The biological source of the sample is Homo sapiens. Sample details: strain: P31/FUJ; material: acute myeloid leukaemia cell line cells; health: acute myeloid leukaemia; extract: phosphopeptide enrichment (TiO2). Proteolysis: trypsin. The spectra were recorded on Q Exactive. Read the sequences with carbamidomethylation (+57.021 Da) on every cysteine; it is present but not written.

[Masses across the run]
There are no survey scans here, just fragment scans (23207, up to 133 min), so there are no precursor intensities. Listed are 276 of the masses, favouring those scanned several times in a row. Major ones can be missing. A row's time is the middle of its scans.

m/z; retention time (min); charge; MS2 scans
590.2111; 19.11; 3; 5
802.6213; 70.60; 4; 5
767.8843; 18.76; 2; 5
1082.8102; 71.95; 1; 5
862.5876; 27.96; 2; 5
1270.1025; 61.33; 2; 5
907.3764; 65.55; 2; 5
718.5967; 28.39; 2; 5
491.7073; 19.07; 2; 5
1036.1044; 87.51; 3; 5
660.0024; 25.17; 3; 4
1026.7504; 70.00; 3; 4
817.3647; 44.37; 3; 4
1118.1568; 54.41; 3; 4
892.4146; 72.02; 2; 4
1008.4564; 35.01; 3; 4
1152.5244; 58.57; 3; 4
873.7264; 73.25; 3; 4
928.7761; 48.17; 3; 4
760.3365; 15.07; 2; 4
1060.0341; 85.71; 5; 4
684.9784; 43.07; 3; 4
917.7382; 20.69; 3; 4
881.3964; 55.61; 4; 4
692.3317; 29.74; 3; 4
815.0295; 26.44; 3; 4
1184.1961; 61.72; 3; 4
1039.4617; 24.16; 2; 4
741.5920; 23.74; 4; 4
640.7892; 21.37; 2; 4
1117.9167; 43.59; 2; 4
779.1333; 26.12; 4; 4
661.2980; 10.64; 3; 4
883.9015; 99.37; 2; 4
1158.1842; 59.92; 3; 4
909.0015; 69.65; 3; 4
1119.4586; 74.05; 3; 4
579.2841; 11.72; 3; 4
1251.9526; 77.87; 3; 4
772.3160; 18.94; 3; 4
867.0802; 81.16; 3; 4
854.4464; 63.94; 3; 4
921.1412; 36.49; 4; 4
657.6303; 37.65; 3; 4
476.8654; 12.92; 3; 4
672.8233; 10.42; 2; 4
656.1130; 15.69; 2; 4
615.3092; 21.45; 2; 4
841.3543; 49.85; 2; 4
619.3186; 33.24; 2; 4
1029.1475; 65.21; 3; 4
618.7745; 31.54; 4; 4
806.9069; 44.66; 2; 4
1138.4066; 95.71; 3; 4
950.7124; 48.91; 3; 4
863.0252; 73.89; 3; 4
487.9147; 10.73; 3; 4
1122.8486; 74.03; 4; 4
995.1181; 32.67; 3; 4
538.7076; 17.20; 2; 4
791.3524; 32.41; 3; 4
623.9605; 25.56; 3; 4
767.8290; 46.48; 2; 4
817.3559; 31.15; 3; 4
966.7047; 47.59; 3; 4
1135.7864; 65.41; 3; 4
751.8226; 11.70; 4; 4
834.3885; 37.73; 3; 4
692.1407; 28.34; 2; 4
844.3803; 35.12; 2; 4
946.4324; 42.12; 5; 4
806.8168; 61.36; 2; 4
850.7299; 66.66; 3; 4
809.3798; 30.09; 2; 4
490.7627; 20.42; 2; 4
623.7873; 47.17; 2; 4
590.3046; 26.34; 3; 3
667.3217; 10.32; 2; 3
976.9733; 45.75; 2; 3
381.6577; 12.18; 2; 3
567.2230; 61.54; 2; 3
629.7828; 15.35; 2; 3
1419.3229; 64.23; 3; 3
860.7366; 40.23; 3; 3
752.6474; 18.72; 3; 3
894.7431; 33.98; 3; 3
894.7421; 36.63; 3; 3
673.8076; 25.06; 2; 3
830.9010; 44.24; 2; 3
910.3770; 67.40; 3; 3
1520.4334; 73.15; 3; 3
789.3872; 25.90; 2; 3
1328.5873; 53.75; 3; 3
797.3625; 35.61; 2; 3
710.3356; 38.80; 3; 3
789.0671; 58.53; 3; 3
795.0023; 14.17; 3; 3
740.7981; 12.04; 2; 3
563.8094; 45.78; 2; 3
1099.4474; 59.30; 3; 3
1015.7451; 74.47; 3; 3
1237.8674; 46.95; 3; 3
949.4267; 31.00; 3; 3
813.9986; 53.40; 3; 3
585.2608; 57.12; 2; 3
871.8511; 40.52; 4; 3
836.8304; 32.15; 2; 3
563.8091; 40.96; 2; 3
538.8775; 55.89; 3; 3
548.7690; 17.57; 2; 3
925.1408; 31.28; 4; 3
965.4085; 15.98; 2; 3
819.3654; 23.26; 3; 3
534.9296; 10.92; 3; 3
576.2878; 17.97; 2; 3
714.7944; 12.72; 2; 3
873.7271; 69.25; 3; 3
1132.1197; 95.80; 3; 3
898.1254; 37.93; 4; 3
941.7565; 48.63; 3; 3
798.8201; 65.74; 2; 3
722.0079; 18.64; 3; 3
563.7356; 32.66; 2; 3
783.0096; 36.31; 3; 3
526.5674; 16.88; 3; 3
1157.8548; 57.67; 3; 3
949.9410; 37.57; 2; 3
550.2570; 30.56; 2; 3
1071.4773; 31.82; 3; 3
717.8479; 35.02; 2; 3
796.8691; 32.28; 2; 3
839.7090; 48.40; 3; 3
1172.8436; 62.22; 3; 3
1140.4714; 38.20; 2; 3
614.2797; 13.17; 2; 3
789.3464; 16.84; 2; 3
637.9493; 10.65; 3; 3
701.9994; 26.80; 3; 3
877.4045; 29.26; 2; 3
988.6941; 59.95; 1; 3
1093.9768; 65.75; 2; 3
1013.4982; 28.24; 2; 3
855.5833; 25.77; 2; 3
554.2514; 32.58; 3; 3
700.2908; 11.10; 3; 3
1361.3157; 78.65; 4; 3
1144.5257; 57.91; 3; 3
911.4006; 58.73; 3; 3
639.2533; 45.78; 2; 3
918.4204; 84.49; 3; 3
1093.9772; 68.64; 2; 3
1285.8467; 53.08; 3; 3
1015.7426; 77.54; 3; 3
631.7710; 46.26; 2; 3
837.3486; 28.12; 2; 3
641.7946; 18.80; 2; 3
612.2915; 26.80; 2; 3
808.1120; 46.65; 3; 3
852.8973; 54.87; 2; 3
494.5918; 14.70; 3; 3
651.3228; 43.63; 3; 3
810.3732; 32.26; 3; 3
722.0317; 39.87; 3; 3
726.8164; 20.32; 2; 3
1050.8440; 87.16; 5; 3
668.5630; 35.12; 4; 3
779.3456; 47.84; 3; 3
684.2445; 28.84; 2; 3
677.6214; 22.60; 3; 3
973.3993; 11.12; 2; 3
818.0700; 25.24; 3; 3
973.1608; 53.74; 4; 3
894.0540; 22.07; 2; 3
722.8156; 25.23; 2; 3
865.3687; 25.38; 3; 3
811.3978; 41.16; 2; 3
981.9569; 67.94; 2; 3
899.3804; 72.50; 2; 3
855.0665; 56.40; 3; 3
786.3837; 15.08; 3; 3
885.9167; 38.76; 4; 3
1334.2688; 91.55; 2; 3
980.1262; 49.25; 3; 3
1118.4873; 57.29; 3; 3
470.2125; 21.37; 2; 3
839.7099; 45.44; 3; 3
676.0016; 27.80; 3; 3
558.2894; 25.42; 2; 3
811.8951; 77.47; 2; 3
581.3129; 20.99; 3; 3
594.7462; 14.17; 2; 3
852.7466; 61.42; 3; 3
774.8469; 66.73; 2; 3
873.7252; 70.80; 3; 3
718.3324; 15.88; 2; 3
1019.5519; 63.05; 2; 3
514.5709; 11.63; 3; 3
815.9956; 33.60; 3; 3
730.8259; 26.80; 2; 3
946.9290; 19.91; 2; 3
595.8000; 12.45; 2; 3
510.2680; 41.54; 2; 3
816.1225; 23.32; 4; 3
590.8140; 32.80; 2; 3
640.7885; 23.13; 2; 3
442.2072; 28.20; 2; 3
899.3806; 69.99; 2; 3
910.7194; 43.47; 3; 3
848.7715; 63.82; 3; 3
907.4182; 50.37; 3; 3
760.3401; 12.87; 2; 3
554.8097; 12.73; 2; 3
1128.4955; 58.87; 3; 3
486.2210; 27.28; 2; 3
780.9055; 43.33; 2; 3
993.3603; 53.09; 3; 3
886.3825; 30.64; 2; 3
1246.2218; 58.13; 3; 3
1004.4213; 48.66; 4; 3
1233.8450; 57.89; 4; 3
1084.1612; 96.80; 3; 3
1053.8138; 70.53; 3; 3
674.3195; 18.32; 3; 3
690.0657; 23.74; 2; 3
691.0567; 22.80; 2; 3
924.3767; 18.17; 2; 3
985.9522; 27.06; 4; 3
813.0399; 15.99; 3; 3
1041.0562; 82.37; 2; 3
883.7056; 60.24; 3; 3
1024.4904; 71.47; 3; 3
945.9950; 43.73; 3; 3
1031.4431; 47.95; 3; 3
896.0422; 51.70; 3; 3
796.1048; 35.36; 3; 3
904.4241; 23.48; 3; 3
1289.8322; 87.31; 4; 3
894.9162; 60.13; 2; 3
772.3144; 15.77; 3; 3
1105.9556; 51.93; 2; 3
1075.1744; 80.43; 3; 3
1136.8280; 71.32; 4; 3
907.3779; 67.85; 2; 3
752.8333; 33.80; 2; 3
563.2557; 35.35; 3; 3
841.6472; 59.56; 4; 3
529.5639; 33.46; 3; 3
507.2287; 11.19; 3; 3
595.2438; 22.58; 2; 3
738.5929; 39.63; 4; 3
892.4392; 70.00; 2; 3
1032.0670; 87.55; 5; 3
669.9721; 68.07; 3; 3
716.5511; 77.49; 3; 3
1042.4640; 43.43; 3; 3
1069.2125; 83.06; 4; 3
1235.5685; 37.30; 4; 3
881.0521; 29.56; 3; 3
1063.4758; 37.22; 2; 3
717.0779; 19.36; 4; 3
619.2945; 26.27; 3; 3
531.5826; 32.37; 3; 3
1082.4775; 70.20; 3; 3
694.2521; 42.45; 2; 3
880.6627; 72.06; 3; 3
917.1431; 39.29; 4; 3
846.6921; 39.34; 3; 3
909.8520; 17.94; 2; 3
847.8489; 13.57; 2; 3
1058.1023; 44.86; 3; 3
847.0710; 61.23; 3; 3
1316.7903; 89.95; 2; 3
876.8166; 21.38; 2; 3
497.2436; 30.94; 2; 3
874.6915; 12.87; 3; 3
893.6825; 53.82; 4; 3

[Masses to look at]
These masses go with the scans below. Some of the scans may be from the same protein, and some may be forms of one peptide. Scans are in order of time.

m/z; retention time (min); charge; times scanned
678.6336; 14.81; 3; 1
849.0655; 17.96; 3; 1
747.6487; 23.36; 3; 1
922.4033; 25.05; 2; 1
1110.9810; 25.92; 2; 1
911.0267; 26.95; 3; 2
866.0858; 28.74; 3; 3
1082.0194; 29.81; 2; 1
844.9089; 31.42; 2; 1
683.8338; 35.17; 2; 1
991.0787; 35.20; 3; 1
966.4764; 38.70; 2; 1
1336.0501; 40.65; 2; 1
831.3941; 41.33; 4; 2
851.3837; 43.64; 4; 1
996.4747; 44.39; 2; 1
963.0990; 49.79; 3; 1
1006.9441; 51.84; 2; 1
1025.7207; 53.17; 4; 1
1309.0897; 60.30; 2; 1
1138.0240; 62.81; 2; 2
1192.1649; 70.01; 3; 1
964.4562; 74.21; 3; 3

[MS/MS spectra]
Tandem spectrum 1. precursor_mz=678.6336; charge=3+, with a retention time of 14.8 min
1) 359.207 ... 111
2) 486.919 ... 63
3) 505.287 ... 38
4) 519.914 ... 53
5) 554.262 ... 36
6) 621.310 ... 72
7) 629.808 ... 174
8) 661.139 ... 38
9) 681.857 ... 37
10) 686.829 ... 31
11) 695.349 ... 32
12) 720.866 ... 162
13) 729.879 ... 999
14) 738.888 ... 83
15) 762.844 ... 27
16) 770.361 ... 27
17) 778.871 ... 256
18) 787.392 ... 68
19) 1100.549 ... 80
Top hit: SGSMDPSGAHPSVRQT[Phospho]PSR
Confidence: about even, 60%
Other candidates: SGSMDPSGAHPS[Phospho]VRQTPSR (less likely, 25%)
Positional isomers that this scan does not fully resolve.
Protein: KH domain-containing, RNA-binding, signal transduction-associated protein 1 (KHDRBS1, Q07666)
Peak annotations, assuming the first:
y3	359.207
y9++	554.262
y12++	686.829
y14++	778.871
y9-H3PO4++	505.287
y14-H3PO4++	729.879
y14-NH3++	770.361
y15-H3PO4++	787.392

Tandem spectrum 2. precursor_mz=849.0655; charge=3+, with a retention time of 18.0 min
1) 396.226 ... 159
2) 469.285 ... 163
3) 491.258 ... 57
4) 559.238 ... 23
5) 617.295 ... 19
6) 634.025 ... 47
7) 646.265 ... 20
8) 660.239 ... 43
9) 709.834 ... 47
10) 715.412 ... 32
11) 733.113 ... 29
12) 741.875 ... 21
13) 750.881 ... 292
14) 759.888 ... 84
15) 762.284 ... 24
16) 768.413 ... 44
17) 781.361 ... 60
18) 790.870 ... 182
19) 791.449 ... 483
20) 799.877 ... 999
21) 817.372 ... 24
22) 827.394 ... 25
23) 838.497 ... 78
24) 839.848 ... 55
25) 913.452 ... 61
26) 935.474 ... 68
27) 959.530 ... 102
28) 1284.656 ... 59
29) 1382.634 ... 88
Top hit: ETTSGTSTEPVKNSS[Phospho]PAPPQPAPGK
Confidence: about even, 40%
Other candidates: ETTSGTSTEPVKNS[Phospho]SPAPPQPAPGK (less likely, 10%)
Positional isomers that this scan does not fully resolve.
Protein: Cyclin-dependent kinase 12 (CDK12, Q9NYV4), if the peptide is right
Peak annotations, assuming the first:
y5	469.285
y8	791.449
y8++	396.226
y10	959.530
b6-H2O	559.238
b7-H2O	646.265
internal-PAPPQ	491.258

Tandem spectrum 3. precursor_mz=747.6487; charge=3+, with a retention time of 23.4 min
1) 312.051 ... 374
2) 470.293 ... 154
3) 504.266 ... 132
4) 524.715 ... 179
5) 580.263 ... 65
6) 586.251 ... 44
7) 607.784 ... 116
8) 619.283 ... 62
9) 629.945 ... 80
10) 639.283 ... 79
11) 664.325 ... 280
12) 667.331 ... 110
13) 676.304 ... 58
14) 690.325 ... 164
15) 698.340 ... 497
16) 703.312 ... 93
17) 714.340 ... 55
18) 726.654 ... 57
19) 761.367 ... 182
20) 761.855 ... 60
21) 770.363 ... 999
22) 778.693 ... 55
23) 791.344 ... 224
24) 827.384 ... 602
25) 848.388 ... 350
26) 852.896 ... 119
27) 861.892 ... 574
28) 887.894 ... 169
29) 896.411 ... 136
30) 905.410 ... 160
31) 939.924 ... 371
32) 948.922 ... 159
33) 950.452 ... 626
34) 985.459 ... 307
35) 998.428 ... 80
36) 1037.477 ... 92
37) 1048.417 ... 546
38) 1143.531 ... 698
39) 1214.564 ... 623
Top hit: VM[Oxidation]SSS[Phospho]NPDLAGTHSAADEEVK
Confidence: more likely than not, 65%
Other candidates: VM[Oxidation]SS[Phospho]SNPDLAGTHSAADEEVK (less likely, 25%); VM[Oxidation]S[Phospho]SSNPDLAGTHSAADEEVK (less likely, 5%)
Positional isomers that this scan does not fully resolve.
Protein: Dedicator of cytokinesis protein 8 (DOCK8, Q8NF50)
Peak annotations, assuming the first:
y4	504.266
y5	619.283
y6	690.325
y7	761.367
y8	848.388
y9	985.459
y11	1143.531
y12	1214.564
y12++	607.784
y13++	664.325
y15++	770.363
y16++	827.384
y15-NH3++	761.855
y17-H3PO4++	861.892
y18-H3PO4++	905.410
y19-H3PO4++	948.922

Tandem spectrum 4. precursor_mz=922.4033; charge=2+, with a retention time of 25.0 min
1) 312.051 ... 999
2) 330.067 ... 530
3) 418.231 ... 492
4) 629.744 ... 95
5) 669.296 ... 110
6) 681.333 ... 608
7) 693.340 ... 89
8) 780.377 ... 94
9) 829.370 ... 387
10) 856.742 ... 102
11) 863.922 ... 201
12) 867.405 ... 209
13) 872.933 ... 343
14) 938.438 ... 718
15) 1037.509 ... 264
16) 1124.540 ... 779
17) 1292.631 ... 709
Top hit: DAPTS[Phospho]PASVASSSSTPSSK
Confidence: almost certain, 98%
Other candidates: n/a
Protein: Transducin-like enhancer protein 3 (TLE3, Q04726)
Peak annotations:
y4	418.231
y7	693.340
y8	780.377
y9	867.405
y10	938.438
y11	1037.509
y12	1124.540
y14	1292.631
y17++	829.370
y15-H3PO4++	681.333

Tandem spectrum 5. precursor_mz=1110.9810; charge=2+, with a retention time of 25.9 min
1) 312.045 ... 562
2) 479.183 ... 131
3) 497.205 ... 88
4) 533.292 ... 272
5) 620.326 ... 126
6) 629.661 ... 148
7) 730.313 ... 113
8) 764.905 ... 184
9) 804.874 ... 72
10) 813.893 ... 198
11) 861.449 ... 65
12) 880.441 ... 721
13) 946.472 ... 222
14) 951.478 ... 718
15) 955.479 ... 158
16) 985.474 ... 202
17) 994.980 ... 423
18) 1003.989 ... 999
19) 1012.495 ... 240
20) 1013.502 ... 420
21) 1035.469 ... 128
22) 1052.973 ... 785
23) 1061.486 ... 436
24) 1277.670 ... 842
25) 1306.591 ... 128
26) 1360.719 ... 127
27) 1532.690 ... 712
Top hit: DGPSS[Phospho]APAT[Phospho]PTKAPYSPTTSK
Confidence: about even, 45%
Other candidates: DGPS[Phospho]SAPAT[Phospho]PTKAPYSPTTSK (about even, 40%)
Positional isomers that this scan does not fully resolve.
Protein: Deubiquitinating protein VCPIP1 (VCPIP1, Q96JH7)
Peak annotations, assuming the first:
y5	533.292
y6	620.326
y8	880.441
y9	951.478
y12	1277.670
y15++	813.893
y13-H3PO4	1360.719
y15-H3PO4++	764.905

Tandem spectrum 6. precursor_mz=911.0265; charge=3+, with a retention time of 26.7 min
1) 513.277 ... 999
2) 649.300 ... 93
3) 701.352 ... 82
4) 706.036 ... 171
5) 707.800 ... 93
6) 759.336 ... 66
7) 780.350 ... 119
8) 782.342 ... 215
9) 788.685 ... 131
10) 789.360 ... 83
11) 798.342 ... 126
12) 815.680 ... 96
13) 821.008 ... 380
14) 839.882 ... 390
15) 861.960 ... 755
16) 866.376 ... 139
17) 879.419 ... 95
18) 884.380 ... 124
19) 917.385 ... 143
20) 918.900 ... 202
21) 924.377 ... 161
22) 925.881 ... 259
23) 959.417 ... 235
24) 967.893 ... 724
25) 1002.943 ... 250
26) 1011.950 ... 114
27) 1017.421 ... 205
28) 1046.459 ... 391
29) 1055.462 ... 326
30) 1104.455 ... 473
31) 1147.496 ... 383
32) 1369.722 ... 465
Top hit: ATS[Phospho]PSSSVSGDFDDGHHS[Phospho]VSTPGPSR
Confidence: about even, 60%
Other candidates: ATS[Phospho]PSSSVSGDFDDGHHSVST[Phospho]PGPSR (less likely, 10%); ATS[Phospho]PSSSVSGDFDDGHHSVS[Phospho]TPGPSR (less likely, 5%); AT[Phospho]SPSSSVSGDFDDGHHS[Phospho]VSTPGPSR (less likely, 5%)
Positional isomers that this scan does not fully resolve.
Protein: Protein polybromo-1 (PBRM1, Q86U86)
Peak annotations, assuming the first:
y5	513.277
y7	701.352
y17++	924.377
y18++	967.893
y19++	1017.421
y21++	1104.455
y15-H3PO4++	789.360
y18-H3PO4++	918.900
y20-H3PO4++	1011.950
y21-H3PO4++	1055.462
y23-H3PO4++	1147.496

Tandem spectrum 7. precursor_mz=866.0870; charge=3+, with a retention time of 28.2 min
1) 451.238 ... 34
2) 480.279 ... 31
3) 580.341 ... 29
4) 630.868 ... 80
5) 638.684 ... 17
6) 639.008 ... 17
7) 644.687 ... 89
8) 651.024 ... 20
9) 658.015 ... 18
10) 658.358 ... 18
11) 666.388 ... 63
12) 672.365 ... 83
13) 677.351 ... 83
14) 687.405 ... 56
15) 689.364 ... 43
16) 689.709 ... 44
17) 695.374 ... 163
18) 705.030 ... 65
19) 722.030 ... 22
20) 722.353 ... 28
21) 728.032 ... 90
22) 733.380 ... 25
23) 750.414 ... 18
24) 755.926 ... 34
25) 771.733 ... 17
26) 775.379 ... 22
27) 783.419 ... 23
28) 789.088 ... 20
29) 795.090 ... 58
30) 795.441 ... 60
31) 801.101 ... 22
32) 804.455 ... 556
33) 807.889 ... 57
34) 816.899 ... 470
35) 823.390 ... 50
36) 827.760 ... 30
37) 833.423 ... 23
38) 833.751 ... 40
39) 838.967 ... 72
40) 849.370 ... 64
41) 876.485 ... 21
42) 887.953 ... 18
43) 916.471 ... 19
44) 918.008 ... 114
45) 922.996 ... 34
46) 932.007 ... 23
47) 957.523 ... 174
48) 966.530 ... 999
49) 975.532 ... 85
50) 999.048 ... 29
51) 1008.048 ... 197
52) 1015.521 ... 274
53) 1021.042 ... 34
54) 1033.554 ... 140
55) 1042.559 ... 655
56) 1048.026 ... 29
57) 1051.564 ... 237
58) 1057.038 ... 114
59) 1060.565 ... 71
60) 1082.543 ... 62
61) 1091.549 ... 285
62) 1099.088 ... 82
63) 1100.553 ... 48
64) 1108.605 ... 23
Top hit: GQLST[Phospho]PTGS[Phospho]PHLTTVHRPLPPSR
Confidence: highly likely, 90%
Other candidates: GQLS[Phospho]TPTGS[Phospho]PHLTTVHRPLPPSR (less likely, 5%)
Positional isomers that this scan does not fully resolve.
Protein: Phosphatase and actin regulator 3 (PHACTR3, Q96KR7)
Peak annotations, assuming the first:
y6	666.388
y8++	480.279
y10++	580.341
y11++	630.868
y12++	687.405
y13++	755.926
y14++	804.455
y15++	887.953
y16++	916.471
y18++	1015.521
y14-H2O++	795.441
y15-H3PO4++	838.967
y17-H3PO4++	918.008
y18-H3PO4++	966.530
y19-H3PO4++	1057.038
y20-H3PO4++	1100.553
parent-H3PO4+++	833.423
parent-H3PO4+++ isotope	833.751

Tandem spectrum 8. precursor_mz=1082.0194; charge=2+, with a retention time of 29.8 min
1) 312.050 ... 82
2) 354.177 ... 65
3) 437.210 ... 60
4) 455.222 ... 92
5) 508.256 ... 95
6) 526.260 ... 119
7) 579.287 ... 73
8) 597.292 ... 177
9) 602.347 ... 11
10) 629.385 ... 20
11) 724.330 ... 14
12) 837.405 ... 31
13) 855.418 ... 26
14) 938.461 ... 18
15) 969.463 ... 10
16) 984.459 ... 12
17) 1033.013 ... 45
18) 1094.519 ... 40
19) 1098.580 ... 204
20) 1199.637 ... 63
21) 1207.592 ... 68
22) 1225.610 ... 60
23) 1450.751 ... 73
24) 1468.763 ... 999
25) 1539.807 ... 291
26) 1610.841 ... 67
Top hit: AAS[Phospho]AATAAPTATPAAQESGTIPK
Confidence: highly likely, 85%
Other candidates: n/a
Protein: Alkyldihydroxyacetonephosphate synthase, peroxisomal (AGPS, O00116)
Peak annotations:
y6	602.347
y11	1098.580
y12	1199.637
y15	1468.763
y16	1539.807
y17	1610.841
y15-H2O	1450.751
b5-H3PO4	354.177
b6-H3PO4	455.222
b7-H3PO4	526.260
b8-H3PO4	597.292

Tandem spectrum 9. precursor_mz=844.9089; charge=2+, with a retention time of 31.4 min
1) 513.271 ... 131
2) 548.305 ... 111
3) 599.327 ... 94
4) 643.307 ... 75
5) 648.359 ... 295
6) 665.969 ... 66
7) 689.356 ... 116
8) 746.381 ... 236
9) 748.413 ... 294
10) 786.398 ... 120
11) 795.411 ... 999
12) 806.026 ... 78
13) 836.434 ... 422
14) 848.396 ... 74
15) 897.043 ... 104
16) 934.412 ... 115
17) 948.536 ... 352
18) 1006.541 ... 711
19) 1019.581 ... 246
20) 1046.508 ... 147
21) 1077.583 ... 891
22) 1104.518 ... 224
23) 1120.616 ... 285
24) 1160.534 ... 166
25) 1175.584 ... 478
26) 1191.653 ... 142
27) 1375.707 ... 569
Top hit: SKS[Phospho]DATASISLSSNLK
Confidence: more likely than not, 70%
Other candidates: S[Phospho]KSDATASISLSSNLK (less likely, 15%)
Positional isomers that this scan does not fully resolve.
Protein: Phosphatidylinositol 4-kinase beta (PI4KB, Q9UBF8)
Peak annotations, assuming the first:
y5	548.305
y7	748.413
y9	948.536
y10	1019.581
y11	1120.616
y12	1191.653
y14-H3PO4	1375.707
b7-H3PO4	643.307

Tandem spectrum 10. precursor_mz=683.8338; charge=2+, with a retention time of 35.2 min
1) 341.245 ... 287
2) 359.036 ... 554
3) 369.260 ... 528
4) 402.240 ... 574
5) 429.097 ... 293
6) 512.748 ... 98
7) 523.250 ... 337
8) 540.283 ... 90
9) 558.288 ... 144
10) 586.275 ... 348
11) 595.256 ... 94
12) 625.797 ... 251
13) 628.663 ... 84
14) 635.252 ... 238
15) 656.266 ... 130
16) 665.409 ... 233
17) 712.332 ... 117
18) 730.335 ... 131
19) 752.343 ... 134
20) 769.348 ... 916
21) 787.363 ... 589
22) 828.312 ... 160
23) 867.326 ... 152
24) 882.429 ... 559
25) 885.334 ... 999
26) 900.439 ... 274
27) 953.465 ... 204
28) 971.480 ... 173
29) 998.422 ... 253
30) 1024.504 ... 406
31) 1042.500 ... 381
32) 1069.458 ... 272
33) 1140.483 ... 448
Top hit: unassigned

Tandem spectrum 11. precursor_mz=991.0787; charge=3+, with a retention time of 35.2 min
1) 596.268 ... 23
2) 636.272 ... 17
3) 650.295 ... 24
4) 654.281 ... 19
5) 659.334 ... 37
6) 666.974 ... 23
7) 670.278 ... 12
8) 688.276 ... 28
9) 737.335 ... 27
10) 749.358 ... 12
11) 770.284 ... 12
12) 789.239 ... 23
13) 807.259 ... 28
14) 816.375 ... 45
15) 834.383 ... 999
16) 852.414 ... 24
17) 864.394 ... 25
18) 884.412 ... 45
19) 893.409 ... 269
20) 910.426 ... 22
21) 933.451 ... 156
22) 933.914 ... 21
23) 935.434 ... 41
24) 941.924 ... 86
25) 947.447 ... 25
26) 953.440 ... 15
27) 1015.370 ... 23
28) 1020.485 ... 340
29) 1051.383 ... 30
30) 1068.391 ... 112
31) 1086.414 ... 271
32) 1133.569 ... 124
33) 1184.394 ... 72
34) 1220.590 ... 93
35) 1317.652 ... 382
Top hit: S[Phospho]PISDNSGCDAPGNSNPSLSVPSSAESEK picked at isotope +1
Confidence: more likely than not, 70%
Other candidates: SPIS[Phospho]DNSGCDAPGNSNPSLSVPSSAESEK picked at isotope +1 (less likely, 15%); SPISDNS[Phospho]GCDAPGNSNPSLSVPSSAESEK picked at isotope +1 (less likely, 5%)
Positional isomers that this scan does not fully resolve.
Protein: Protein SCAF11 (SCAF11, Q99590)
Peak annotations, assuming the first:
y6	650.295
y7	737.335
y8	834.383
y9	933.451
y10	1020.485
y11	1133.569
y12	1220.590
y13	1317.652
y13++	659.334
b11	1184.394
y8-H2O	816.375
b6-H3PO4	596.268
b10-H3PO4	1015.370
b11-H3PO4	1086.414

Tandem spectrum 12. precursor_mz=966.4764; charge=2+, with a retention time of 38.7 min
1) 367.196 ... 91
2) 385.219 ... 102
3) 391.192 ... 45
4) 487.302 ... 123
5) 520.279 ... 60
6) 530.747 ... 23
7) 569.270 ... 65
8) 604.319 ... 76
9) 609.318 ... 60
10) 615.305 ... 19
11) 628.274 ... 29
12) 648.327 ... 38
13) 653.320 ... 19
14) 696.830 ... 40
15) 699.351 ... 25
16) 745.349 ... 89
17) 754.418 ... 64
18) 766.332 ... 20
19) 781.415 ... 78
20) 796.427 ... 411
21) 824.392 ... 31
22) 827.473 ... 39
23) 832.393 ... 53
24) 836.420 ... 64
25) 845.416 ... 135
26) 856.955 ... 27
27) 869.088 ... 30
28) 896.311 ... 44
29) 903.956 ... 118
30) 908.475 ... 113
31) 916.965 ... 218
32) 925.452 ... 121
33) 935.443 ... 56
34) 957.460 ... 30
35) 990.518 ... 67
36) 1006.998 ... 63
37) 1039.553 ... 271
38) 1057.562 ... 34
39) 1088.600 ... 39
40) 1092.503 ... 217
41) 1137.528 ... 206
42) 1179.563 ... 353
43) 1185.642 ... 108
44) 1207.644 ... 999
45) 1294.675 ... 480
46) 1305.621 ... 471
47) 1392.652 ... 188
Top hit: ELPSLSPAPDTGLS[Phospho]PSKR
Confidence: highly likely, 85%
Other candidates: n/a
Protein: Phosphatidylinositol 4-kinase beta (PI4KB, Q9UBF8)
Peak annotations:
y4	487.302
y8	925.452
y10	1137.528
y10++	569.270
y12	1305.621
y12++	653.320
y13	1392.652
y13++	696.830
y16++	845.416
y8-H3PO4	827.473
y10-H3PO4	1039.553
y10-H3PO4++	520.279
y12-H3PO4	1207.644
y13-H3PO4	1294.675
y16-H3PO4++	796.427

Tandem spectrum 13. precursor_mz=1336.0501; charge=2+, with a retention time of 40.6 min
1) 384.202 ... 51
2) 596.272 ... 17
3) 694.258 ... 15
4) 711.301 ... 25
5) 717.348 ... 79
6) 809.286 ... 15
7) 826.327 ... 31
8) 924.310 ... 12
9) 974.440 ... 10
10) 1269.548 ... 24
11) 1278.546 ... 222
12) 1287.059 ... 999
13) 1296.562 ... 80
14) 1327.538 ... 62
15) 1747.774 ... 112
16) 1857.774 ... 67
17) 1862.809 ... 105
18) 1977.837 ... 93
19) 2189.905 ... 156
Top hit: RSAS[Phospho]PDDDLGSSNWEAADLGNEER
Confidence: more likely than not, 80%
Other candidates: RS[Phospho]ASPDDDLGSSNWEAADLGNEER (less likely, 5%)
Positional isomers that this scan does not fully resolve.
Protein: Small acidic protein (SMAP, O00193)
Peak annotations, assuming the first:
y6	717.348
y9	974.440
y16	1747.774
y17	1862.809
y18	1977.837
y20	2189.905
b6	694.258
b7	809.286
b8	924.310
b4-H3PO4	384.202
b6-H3PO4	596.272
b7-H3PO4	711.301
b8-H3PO4	826.327
parent-H3PO4++	1287.059
parent-NH3++	1327.538

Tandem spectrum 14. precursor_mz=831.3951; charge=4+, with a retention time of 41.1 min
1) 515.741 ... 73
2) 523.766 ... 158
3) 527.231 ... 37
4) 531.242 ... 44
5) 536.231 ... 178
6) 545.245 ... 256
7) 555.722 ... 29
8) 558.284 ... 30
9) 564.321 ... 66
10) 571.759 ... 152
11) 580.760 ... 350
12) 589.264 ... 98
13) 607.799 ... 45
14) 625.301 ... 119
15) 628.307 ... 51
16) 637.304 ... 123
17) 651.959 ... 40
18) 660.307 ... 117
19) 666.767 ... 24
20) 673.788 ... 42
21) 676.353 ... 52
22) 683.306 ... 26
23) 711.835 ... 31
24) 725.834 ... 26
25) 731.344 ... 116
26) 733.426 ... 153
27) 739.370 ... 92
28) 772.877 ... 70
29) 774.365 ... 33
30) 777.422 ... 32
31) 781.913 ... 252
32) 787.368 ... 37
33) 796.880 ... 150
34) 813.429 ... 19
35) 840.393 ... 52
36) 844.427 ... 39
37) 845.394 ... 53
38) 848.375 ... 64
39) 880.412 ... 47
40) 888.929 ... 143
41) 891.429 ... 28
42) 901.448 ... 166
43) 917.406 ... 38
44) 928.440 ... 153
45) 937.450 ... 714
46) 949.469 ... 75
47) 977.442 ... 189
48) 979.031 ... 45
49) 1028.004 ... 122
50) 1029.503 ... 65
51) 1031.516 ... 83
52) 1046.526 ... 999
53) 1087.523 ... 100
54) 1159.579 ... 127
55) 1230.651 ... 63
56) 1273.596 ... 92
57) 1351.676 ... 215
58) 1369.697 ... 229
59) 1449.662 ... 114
Top hit: KKGDGVLDS[Phospho]PDSGLPPSPSPSHWGLAAGGGGGER
Confidence: more likely than not, 75%
Other candidates: KKGDGVLDSPDS[Phospho]GLPPSPSPSHWGLAAGGGGGER (less likely, 15%)
Positional isomers that this scan does not fully resolve.
Protein: Refilin-B (RFLNB, Q8N5W9)
Peak annotations, assuming the first:
y7	589.264
y8	660.307
y9	731.344
y10	844.427
y11	901.448
y12	1087.523
y17++	796.880
y18++	840.393
y19++	888.929
y20++	937.450
y20+++	625.301
b14	1449.662
y19-NH3++	880.412
y20-H2O++	928.440
b14-H3PO4	1351.676
b14-H3PO4++	676.353

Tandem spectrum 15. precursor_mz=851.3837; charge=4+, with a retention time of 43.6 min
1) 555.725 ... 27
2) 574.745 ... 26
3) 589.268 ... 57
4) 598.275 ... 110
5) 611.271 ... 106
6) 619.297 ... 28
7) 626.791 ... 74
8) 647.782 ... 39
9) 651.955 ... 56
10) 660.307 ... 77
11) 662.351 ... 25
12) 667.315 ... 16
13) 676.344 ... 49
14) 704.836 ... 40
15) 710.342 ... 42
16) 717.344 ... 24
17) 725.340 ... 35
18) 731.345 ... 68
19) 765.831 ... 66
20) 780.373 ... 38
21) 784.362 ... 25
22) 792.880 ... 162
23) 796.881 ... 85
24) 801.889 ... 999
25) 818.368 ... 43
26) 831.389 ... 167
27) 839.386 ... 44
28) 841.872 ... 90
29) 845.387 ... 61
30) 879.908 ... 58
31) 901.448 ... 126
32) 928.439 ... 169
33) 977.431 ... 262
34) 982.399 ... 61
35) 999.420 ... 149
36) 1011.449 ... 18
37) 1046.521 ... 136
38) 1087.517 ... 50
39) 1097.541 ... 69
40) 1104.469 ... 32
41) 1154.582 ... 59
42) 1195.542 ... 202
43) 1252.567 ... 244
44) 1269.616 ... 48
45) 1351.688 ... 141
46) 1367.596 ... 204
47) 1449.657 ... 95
Top hit: KKGDGVLDS[Phospho]PDSGLPPS[Phospho]PSPSHWGLAAGGGGGER
Confidence: more likely than not, 65%
Other candidates: KKGDGVLDSPDS[Phospho]GLPPS[Phospho]PSPSHWGLAAGGGGGER (less likely, 15%)
Positional isomers that this scan does not fully resolve.
Protein: Refilin-B (RFLNB, Q8N5W9)
Peak annotations, assuming the first:
y7	589.268
y8	660.307
y9	731.345
y11	901.448
y12	1087.517
y15++	704.836
y17++	796.881
y20++	977.431
y20+++	651.955
b14	1449.657
b14++	725.340
y18-H3PO4++	831.389
y19-H3PO4++	879.908
y20-H3PO4++	928.439
b14-H3PO4	1351.688
b14-H3PO4++	676.344

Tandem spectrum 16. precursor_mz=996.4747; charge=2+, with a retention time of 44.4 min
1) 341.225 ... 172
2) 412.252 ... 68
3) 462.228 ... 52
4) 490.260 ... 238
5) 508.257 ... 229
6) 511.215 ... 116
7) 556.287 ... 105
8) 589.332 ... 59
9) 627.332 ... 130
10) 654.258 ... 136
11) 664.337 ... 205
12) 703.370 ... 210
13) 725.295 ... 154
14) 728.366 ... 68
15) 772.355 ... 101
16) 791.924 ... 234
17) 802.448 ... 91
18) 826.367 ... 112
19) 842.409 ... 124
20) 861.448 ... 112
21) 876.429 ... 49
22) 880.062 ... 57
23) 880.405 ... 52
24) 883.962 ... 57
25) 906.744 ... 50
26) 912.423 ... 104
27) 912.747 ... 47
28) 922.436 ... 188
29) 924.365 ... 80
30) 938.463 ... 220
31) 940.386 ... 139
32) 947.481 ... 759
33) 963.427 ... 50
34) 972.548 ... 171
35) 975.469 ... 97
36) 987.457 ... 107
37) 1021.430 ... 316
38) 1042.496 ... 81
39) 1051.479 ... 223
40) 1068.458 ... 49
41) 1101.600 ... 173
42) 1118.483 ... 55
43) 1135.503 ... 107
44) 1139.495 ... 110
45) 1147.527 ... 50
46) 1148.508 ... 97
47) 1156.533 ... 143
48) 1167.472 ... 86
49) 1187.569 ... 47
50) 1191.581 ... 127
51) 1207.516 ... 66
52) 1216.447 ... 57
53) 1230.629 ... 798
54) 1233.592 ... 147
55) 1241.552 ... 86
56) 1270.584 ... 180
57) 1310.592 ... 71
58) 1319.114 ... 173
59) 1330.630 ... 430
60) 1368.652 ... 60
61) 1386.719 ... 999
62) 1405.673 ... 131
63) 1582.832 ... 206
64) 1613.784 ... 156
Top hit: GAGGS[Phospho]PVGVEEGLVNVGTGQK
Confidence: highly likely, 90%
Other candidates: n/a
Protein: Retinoic acid-induced protein 1 (RAI1, Q7Z5J4)
Peak annotations:
y5	490.260
y6	589.332
y7	703.370
y8	802.448
y10	972.548
y11	1101.600
y12	1230.629
y14	1386.719
y16	1582.832
y16++	791.924
b7-H3PO4	508.257
b9-H3PO4	664.337
b11-H3PO4	922.436
b14-H3PO4	1191.581
parent-H3PO4++	947.481
parent-H2O++	987.457

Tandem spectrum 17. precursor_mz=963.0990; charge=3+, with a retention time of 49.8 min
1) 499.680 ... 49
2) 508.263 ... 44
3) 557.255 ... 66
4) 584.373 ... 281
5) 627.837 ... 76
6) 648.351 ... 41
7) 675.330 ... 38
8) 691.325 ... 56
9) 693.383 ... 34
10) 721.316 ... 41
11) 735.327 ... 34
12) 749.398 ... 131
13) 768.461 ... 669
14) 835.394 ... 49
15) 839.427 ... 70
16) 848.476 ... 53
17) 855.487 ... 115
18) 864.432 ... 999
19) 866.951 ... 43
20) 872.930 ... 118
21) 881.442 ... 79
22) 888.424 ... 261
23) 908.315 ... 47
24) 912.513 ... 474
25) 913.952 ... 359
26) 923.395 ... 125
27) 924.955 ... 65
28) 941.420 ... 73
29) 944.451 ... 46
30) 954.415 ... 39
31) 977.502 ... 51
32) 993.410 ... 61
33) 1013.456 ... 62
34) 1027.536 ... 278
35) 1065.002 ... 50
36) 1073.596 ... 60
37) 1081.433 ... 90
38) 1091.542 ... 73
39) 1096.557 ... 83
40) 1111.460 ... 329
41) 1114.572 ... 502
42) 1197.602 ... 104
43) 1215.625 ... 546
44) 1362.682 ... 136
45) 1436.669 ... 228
Top hit: MQNNSS[Phospho]PSISPNTSFTSDGSPSPLGGIK
Confidence: about even, 50%
Other candidates: MQNNS[Phospho]SPSISPNTSFTSDGSPSPLGGIK (less likely, 15%); MQNNSSPSIS[Phospho]PNTSFTSDGSPSPLGGIK (less likely, 10%); MQNNSSPS[Phospho]ISPNTSFTSDGSPSPLGGIK (less likely, 10%)
Positional isomers that this scan does not fully resolve.
Protein: 5'-3' exoribonuclease 2 (XRN2, Q9H0D6)
Peak annotations, assuming the first:
y6	584.373
y8	768.461
y9	855.487
y10	912.513
y11	1027.536
y12	1114.572
y13	1215.625
y14	1362.682
y18++	881.442
y19++	924.955
y12-H2O	1096.557
y13-H2O	1197.602
y18-NH3++	872.930
y22-NH3++	1065.002
b8-H2O	908.315
b9-H3PO4	941.420

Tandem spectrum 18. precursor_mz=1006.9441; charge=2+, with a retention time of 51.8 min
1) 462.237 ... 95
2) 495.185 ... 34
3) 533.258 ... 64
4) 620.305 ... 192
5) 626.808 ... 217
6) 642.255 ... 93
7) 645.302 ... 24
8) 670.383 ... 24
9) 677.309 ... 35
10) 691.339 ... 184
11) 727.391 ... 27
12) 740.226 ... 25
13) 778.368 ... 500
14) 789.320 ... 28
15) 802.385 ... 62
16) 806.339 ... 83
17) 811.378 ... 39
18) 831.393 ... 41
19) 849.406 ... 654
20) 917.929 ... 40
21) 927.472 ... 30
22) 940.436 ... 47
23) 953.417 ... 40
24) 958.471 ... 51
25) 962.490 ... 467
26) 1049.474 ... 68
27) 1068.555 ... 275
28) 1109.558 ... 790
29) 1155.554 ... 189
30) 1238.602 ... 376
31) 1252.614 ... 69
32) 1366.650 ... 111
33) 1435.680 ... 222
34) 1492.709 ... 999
Top hit: FFQGS[Phospho]QEFLASASASAER
Confidence: almost certain, 99%
Other candidates: n/a
Protein: Zinc finger CCCH-type antiviral protein 1 (ZC3HAV1, Q7Z2W4)
Peak annotations:
y4	462.237
y6	620.305
y7	691.339
y8	778.368
y9	849.406
y10	962.490
y11	1109.558
y12	1238.602
y13	1366.650
y9-H2O	831.393
y14-H3PO4	1435.680
y15-H3PO4	1492.709
b6-H3PO4	677.309
b7-H3PO4	806.339
b8-H3PO4	953.417

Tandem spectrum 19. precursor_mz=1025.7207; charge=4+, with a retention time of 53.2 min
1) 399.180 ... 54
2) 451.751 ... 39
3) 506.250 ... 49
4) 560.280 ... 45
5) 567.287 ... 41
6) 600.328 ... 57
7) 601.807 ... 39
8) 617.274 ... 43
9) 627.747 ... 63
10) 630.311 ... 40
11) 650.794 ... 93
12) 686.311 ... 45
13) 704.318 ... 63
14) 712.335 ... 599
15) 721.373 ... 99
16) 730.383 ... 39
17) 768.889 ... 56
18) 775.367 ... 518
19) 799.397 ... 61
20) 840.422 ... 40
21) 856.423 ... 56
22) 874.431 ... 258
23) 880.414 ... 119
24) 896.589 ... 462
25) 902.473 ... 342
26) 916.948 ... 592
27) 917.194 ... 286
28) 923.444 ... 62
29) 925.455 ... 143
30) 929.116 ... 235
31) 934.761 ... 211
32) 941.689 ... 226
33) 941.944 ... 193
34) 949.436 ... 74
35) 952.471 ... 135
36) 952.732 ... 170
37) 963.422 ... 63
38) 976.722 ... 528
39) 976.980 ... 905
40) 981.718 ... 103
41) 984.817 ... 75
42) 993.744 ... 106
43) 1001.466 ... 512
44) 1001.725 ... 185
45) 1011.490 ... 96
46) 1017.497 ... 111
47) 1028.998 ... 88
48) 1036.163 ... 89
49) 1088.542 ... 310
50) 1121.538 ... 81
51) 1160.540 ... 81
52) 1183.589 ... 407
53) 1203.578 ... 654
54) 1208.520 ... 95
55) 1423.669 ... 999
Top hit: AVS[Phospho]PPHLDGPPS[Phospho]PRS[Phospho]PVIGSEVFLPNSNHVASGAGEAGR
Confidence: about even, 55%
Other candidates: AVS[Phospho]PPHLDGPPSPRS[Phospho]PVIGS[Phospho]EVFLPNSNHVASGAGEAGR (less likely, 15%); AVS[Phospho]PPHLDGPPS[Phospho]PRSPVIGS[Phospho]EVFLPNSNHVASGAGEAGR (less likely, 15%)
Positional isomers that this scan does not fully resolve.
Protein: a variant or close relative of Protein PML (PML, P29590)
Peak annotations, assuming the first:
y6	560.280
y8	704.318
y9	775.367
y10	874.431
y11	1011.490
y11++	506.250
y15	1423.669
y15++	712.335
y16++	768.889
y27+++	929.116
b26+++	963.422
y8-H2O	686.311
b8-H3PO4	799.397
b9-H3PO4	856.423
internal-PRS[Phospho]PV	617.274

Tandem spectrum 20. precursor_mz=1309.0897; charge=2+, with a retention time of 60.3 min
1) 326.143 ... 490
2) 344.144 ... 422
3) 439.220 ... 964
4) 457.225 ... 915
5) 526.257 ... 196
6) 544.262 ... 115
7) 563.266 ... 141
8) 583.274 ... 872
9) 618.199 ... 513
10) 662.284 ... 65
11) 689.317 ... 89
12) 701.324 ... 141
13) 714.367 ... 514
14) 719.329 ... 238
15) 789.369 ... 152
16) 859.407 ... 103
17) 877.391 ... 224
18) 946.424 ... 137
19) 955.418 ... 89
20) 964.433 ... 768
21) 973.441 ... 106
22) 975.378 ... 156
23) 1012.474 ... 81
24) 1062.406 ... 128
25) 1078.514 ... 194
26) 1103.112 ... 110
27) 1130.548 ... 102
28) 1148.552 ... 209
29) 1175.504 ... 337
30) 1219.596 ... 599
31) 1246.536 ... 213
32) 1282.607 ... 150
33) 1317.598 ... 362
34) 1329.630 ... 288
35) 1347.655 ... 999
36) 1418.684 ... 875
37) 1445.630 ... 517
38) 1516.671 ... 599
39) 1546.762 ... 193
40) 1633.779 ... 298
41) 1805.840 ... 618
Top hit: [Acetyl]-AETLSGLGDSGAAGAAALSSASS[Phospho]ETGTR
Confidence: less likely, 25%
Other candidates: [Acetyl]-AETLSGLGDSGAAGAAALSSASSETGT[Phospho]R (less likely, 25%); [Acetyl]-AETLSGLGDSGAAGAAALSSASSET[Phospho]GTR (less likely, 25%); [Acetyl]-AETLSGLGDSGAAGAAALSSAS[Phospho]SETGTR (less likely, 20%)
Positional isomers that this scan does not fully resolve.
Protein: Scaffold attachment factor B1 (SAFB, Q15424)
Peak annotations, assuming the first:
y9	975.378
y10	1062.406
y11	1175.504
y12	1246.536
y15	1445.630
y16	1516.671
b3	344.144
b4	457.225
b5	544.262
b7	714.367
b10	973.441
y7-H3PO4	719.329
y9-H3PO4	877.391
y10-H3PO4	964.433
y12-H3PO4	1148.552
y13-H3PO4	1219.596
y15-H3PO4	1347.655
y16-H3PO4	1418.684
y18-H3PO4	1546.762
y19-H3PO4	1633.779
y21-H3PO4	1805.840
b4-H2O	439.220
b5-H2O	526.257
b6-H2O	583.274
b10-H2O	955.418
b11-H2O	1012.474
b15-H2O	1282.607

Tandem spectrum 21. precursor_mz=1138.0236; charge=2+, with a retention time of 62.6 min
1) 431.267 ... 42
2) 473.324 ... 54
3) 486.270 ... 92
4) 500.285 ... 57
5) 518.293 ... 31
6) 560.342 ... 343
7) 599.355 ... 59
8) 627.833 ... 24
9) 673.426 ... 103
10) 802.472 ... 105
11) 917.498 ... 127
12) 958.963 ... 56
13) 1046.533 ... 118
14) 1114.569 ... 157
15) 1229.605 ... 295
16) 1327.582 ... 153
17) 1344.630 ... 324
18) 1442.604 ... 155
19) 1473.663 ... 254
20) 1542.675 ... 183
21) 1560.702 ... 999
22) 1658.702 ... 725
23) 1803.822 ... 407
Top hit: FIIGSVSEDNS[Phospho]EDEISNLVK
Confidence: almost certain, 99%
Other candidates: n/a
Protein: Acetyl-CoA carboxylase 1 (ACACA, Q13085)
Peak annotations:
y5	560.342
y6	673.426
y7	802.472
y8	917.498
y9	1046.533
y11	1327.582
y12	1442.604
y14	1658.702
b4	431.267
b5	518.293
y11-H3PO4	1229.605
y12-H3PO4	1344.630
y13-H3PO4	1473.663
y14-H3PO4	1560.702
y17-H3PO4	1803.822
y18-H3PO4++	958.963
b5-H2O	500.285
b6-H2O	599.355

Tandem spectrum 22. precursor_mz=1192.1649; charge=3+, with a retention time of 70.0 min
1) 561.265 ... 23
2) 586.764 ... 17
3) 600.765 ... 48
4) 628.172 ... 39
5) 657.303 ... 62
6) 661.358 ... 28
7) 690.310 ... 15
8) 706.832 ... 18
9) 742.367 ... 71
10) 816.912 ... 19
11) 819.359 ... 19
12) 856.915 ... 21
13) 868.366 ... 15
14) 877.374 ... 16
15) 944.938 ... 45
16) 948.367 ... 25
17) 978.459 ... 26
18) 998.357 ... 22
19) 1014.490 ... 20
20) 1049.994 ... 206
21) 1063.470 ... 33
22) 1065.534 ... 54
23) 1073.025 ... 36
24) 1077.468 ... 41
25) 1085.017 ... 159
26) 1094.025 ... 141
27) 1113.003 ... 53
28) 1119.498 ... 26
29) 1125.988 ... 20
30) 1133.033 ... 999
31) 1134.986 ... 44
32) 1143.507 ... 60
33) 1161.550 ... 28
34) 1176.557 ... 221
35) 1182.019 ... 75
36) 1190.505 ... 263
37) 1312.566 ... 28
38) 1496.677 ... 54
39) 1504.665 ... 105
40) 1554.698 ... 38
Top hit: AWLDEDS[Phospho]N[Deamidated]LSPS[Phospho]PLRDLSGGLGGQEEEEEQR
Confidence: about even, 50%
Other candidates: AWLDEDS[Phospho]NLSPS[Phospho]PLRDLSGGLGGQEEEEEQR picked at isotope +1 (less likely, 30%); AWLDEDSNLS[Phospho]PS[Phospho]PLRDLSGGLGGQEEEEEQR picked at isotope +1 (less likely, 10%)
Protein: INO80 complex subunit B (INO80B, Q9C086)
Peak annotations, assuming the first:
y4	561.265
y5	690.310
y6	819.359
y10	1190.505
y14	1504.665
y17++	944.938
y19++	1049.994
y21++	1182.019
y21-H3PO4++	1133.033
y22-H3PO4++	1176.557

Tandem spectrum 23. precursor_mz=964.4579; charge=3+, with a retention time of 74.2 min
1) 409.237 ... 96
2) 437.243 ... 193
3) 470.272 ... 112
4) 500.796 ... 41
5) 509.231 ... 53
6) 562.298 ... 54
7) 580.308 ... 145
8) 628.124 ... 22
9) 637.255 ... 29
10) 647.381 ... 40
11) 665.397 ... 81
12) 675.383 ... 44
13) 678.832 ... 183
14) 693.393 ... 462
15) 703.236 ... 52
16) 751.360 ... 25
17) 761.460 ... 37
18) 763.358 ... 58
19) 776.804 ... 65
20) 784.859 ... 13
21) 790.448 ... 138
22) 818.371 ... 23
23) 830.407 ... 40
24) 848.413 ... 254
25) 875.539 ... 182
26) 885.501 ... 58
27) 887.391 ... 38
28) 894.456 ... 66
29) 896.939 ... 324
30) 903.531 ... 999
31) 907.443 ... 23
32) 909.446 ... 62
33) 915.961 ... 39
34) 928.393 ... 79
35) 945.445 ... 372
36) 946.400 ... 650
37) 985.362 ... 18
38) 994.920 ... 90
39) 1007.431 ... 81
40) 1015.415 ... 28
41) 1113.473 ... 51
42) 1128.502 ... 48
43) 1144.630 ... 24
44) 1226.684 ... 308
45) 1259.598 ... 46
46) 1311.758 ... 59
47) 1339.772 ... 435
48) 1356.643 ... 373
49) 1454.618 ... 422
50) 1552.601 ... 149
Top hit: HLLTDLPLPPELPGGDLS[Phospho]PPDS[Phospho]PEPK
Confidence: highly likely, 90%
Other candidates: n/a
Protein: Cyclin-dependent kinase 12 (CDK12, Q9NYV4)
Peak annotations:
y5	637.255
y8	946.400
y14	1552.601
y14++	776.804
y18++	994.920
b5	580.308
b6	693.393
b7	790.448
b8	903.531
b9++	500.796
b11	1226.684
b12	1339.772
y7-H3PO4	751.360
y8-H3PO4	848.413
y8-H2O	928.393
y9-H3PO4	1015.415
y10-H3PO4	1128.502
y14-H3PO4	1454.618
b5-H2O	562.298
b6-H2O	675.383
a6	665.397
a8	875.539
internal-LPPE	437.243
internal-PLPPEL	647.381
internal-PPDS[Phospho]PE	703.236

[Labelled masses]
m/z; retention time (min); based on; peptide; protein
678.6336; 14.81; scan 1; SGSMDPSGAHPSVRQT[Phospho]PSR (site uncertain); KHDRBS1
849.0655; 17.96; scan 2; ETTSGTSTEPVKNSS[Phospho]PAPPQPAPGK (only a guess); CDK12, if the peptide is right
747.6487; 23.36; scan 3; VM[Oxidation]SSS[Phospho]NPDLAGTHSAADEEVK (site uncertain); DOCK8
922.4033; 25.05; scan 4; DAPTS[Phospho]PASVASSSSTPSSK; TLE3
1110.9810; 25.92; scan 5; DGPSS[Phospho]APAT[Phospho]PTKAPYSPTTSK (site uncertain); VCPIP1
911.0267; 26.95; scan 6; ATS[Phospho]PSSSVSGDFDDGHHS[Phospho]VSTPGPSR (site uncertain); PBRM1
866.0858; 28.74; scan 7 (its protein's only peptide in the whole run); GQLST[Phospho]PTGS[Phospho]PHLTTVHRPLPPSR (site uncertain); PHACTR3 (rests on one peptide)
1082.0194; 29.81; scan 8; AAS[Phospho]AATAAPTATPAAQESGTIPK; AGPS
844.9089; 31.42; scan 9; SKS[Phospho]DATASISLSSNLK (site uncertain); PI4KB
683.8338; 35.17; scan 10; unknown; -
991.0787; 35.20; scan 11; S[Phospho]PISDNSGCDAPGNSNPSLSVPSSAESEK picked at isotope +1 (site uncertain); SCAF11
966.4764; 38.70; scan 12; ELPSLSPAPDTGLS[Phospho]PSKR; PI4KB
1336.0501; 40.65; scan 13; RSAS[Phospho]PDDDLGSSNWEAADLGNEER (site uncertain); SMAP
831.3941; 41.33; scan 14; KKGDGVLDS[Phospho]PDSGLPPSPSPSHWGLAAGGGGGER (site uncertain); RFLNB
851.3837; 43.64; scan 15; KKGDGVLDS[Phospho]PDSGLPPS[Phospho]PSPSHWGLAAGGGGGER (site uncertain); RFLNB
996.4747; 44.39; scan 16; GAGGS[Phospho]PVGVEEGLVNVGTGQK; RAI1
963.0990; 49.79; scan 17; MQNNSS[Phospho]PSISPNTSFTSDGSPSPLGGIK (site uncertain); XRN2
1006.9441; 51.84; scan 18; FFQGS[Phospho]QEFLASASASAER; ZC3HAV1
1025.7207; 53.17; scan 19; AVS[Phospho]PPHLDGPPS[Phospho]PRS[Phospho]PVIGSEVFLPNSNHVASGAGEAGR (site uncertain); a variant or close relative of PML
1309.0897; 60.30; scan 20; [Acetyl]-AETLSGLGDSGAAGAAALSSASS[Phospho]ETGTR (site uncertain); SAFB
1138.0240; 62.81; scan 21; FIIGSVSEDNS[Phospho]EDEISNLVK; ACACA
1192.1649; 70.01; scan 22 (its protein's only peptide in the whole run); AWLDEDS[Phospho]N[Deamidated]LSPS[Phospho]PLRDLSGGLGGQEEEEEQR (modification uncertain); INO80B (rests on one peptide)
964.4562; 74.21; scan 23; HLLTDLPLPPELPGGDLS[Phospho]PPDS[Phospho]PEPK; CDK12

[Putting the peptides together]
- Scans 9 and 12: 2 peptides of Phosphatidylinositol 4-kinase beta (PI4KB, Q9UBF8). These scans cover residues 253-270 and 275-290 of its 816 residues.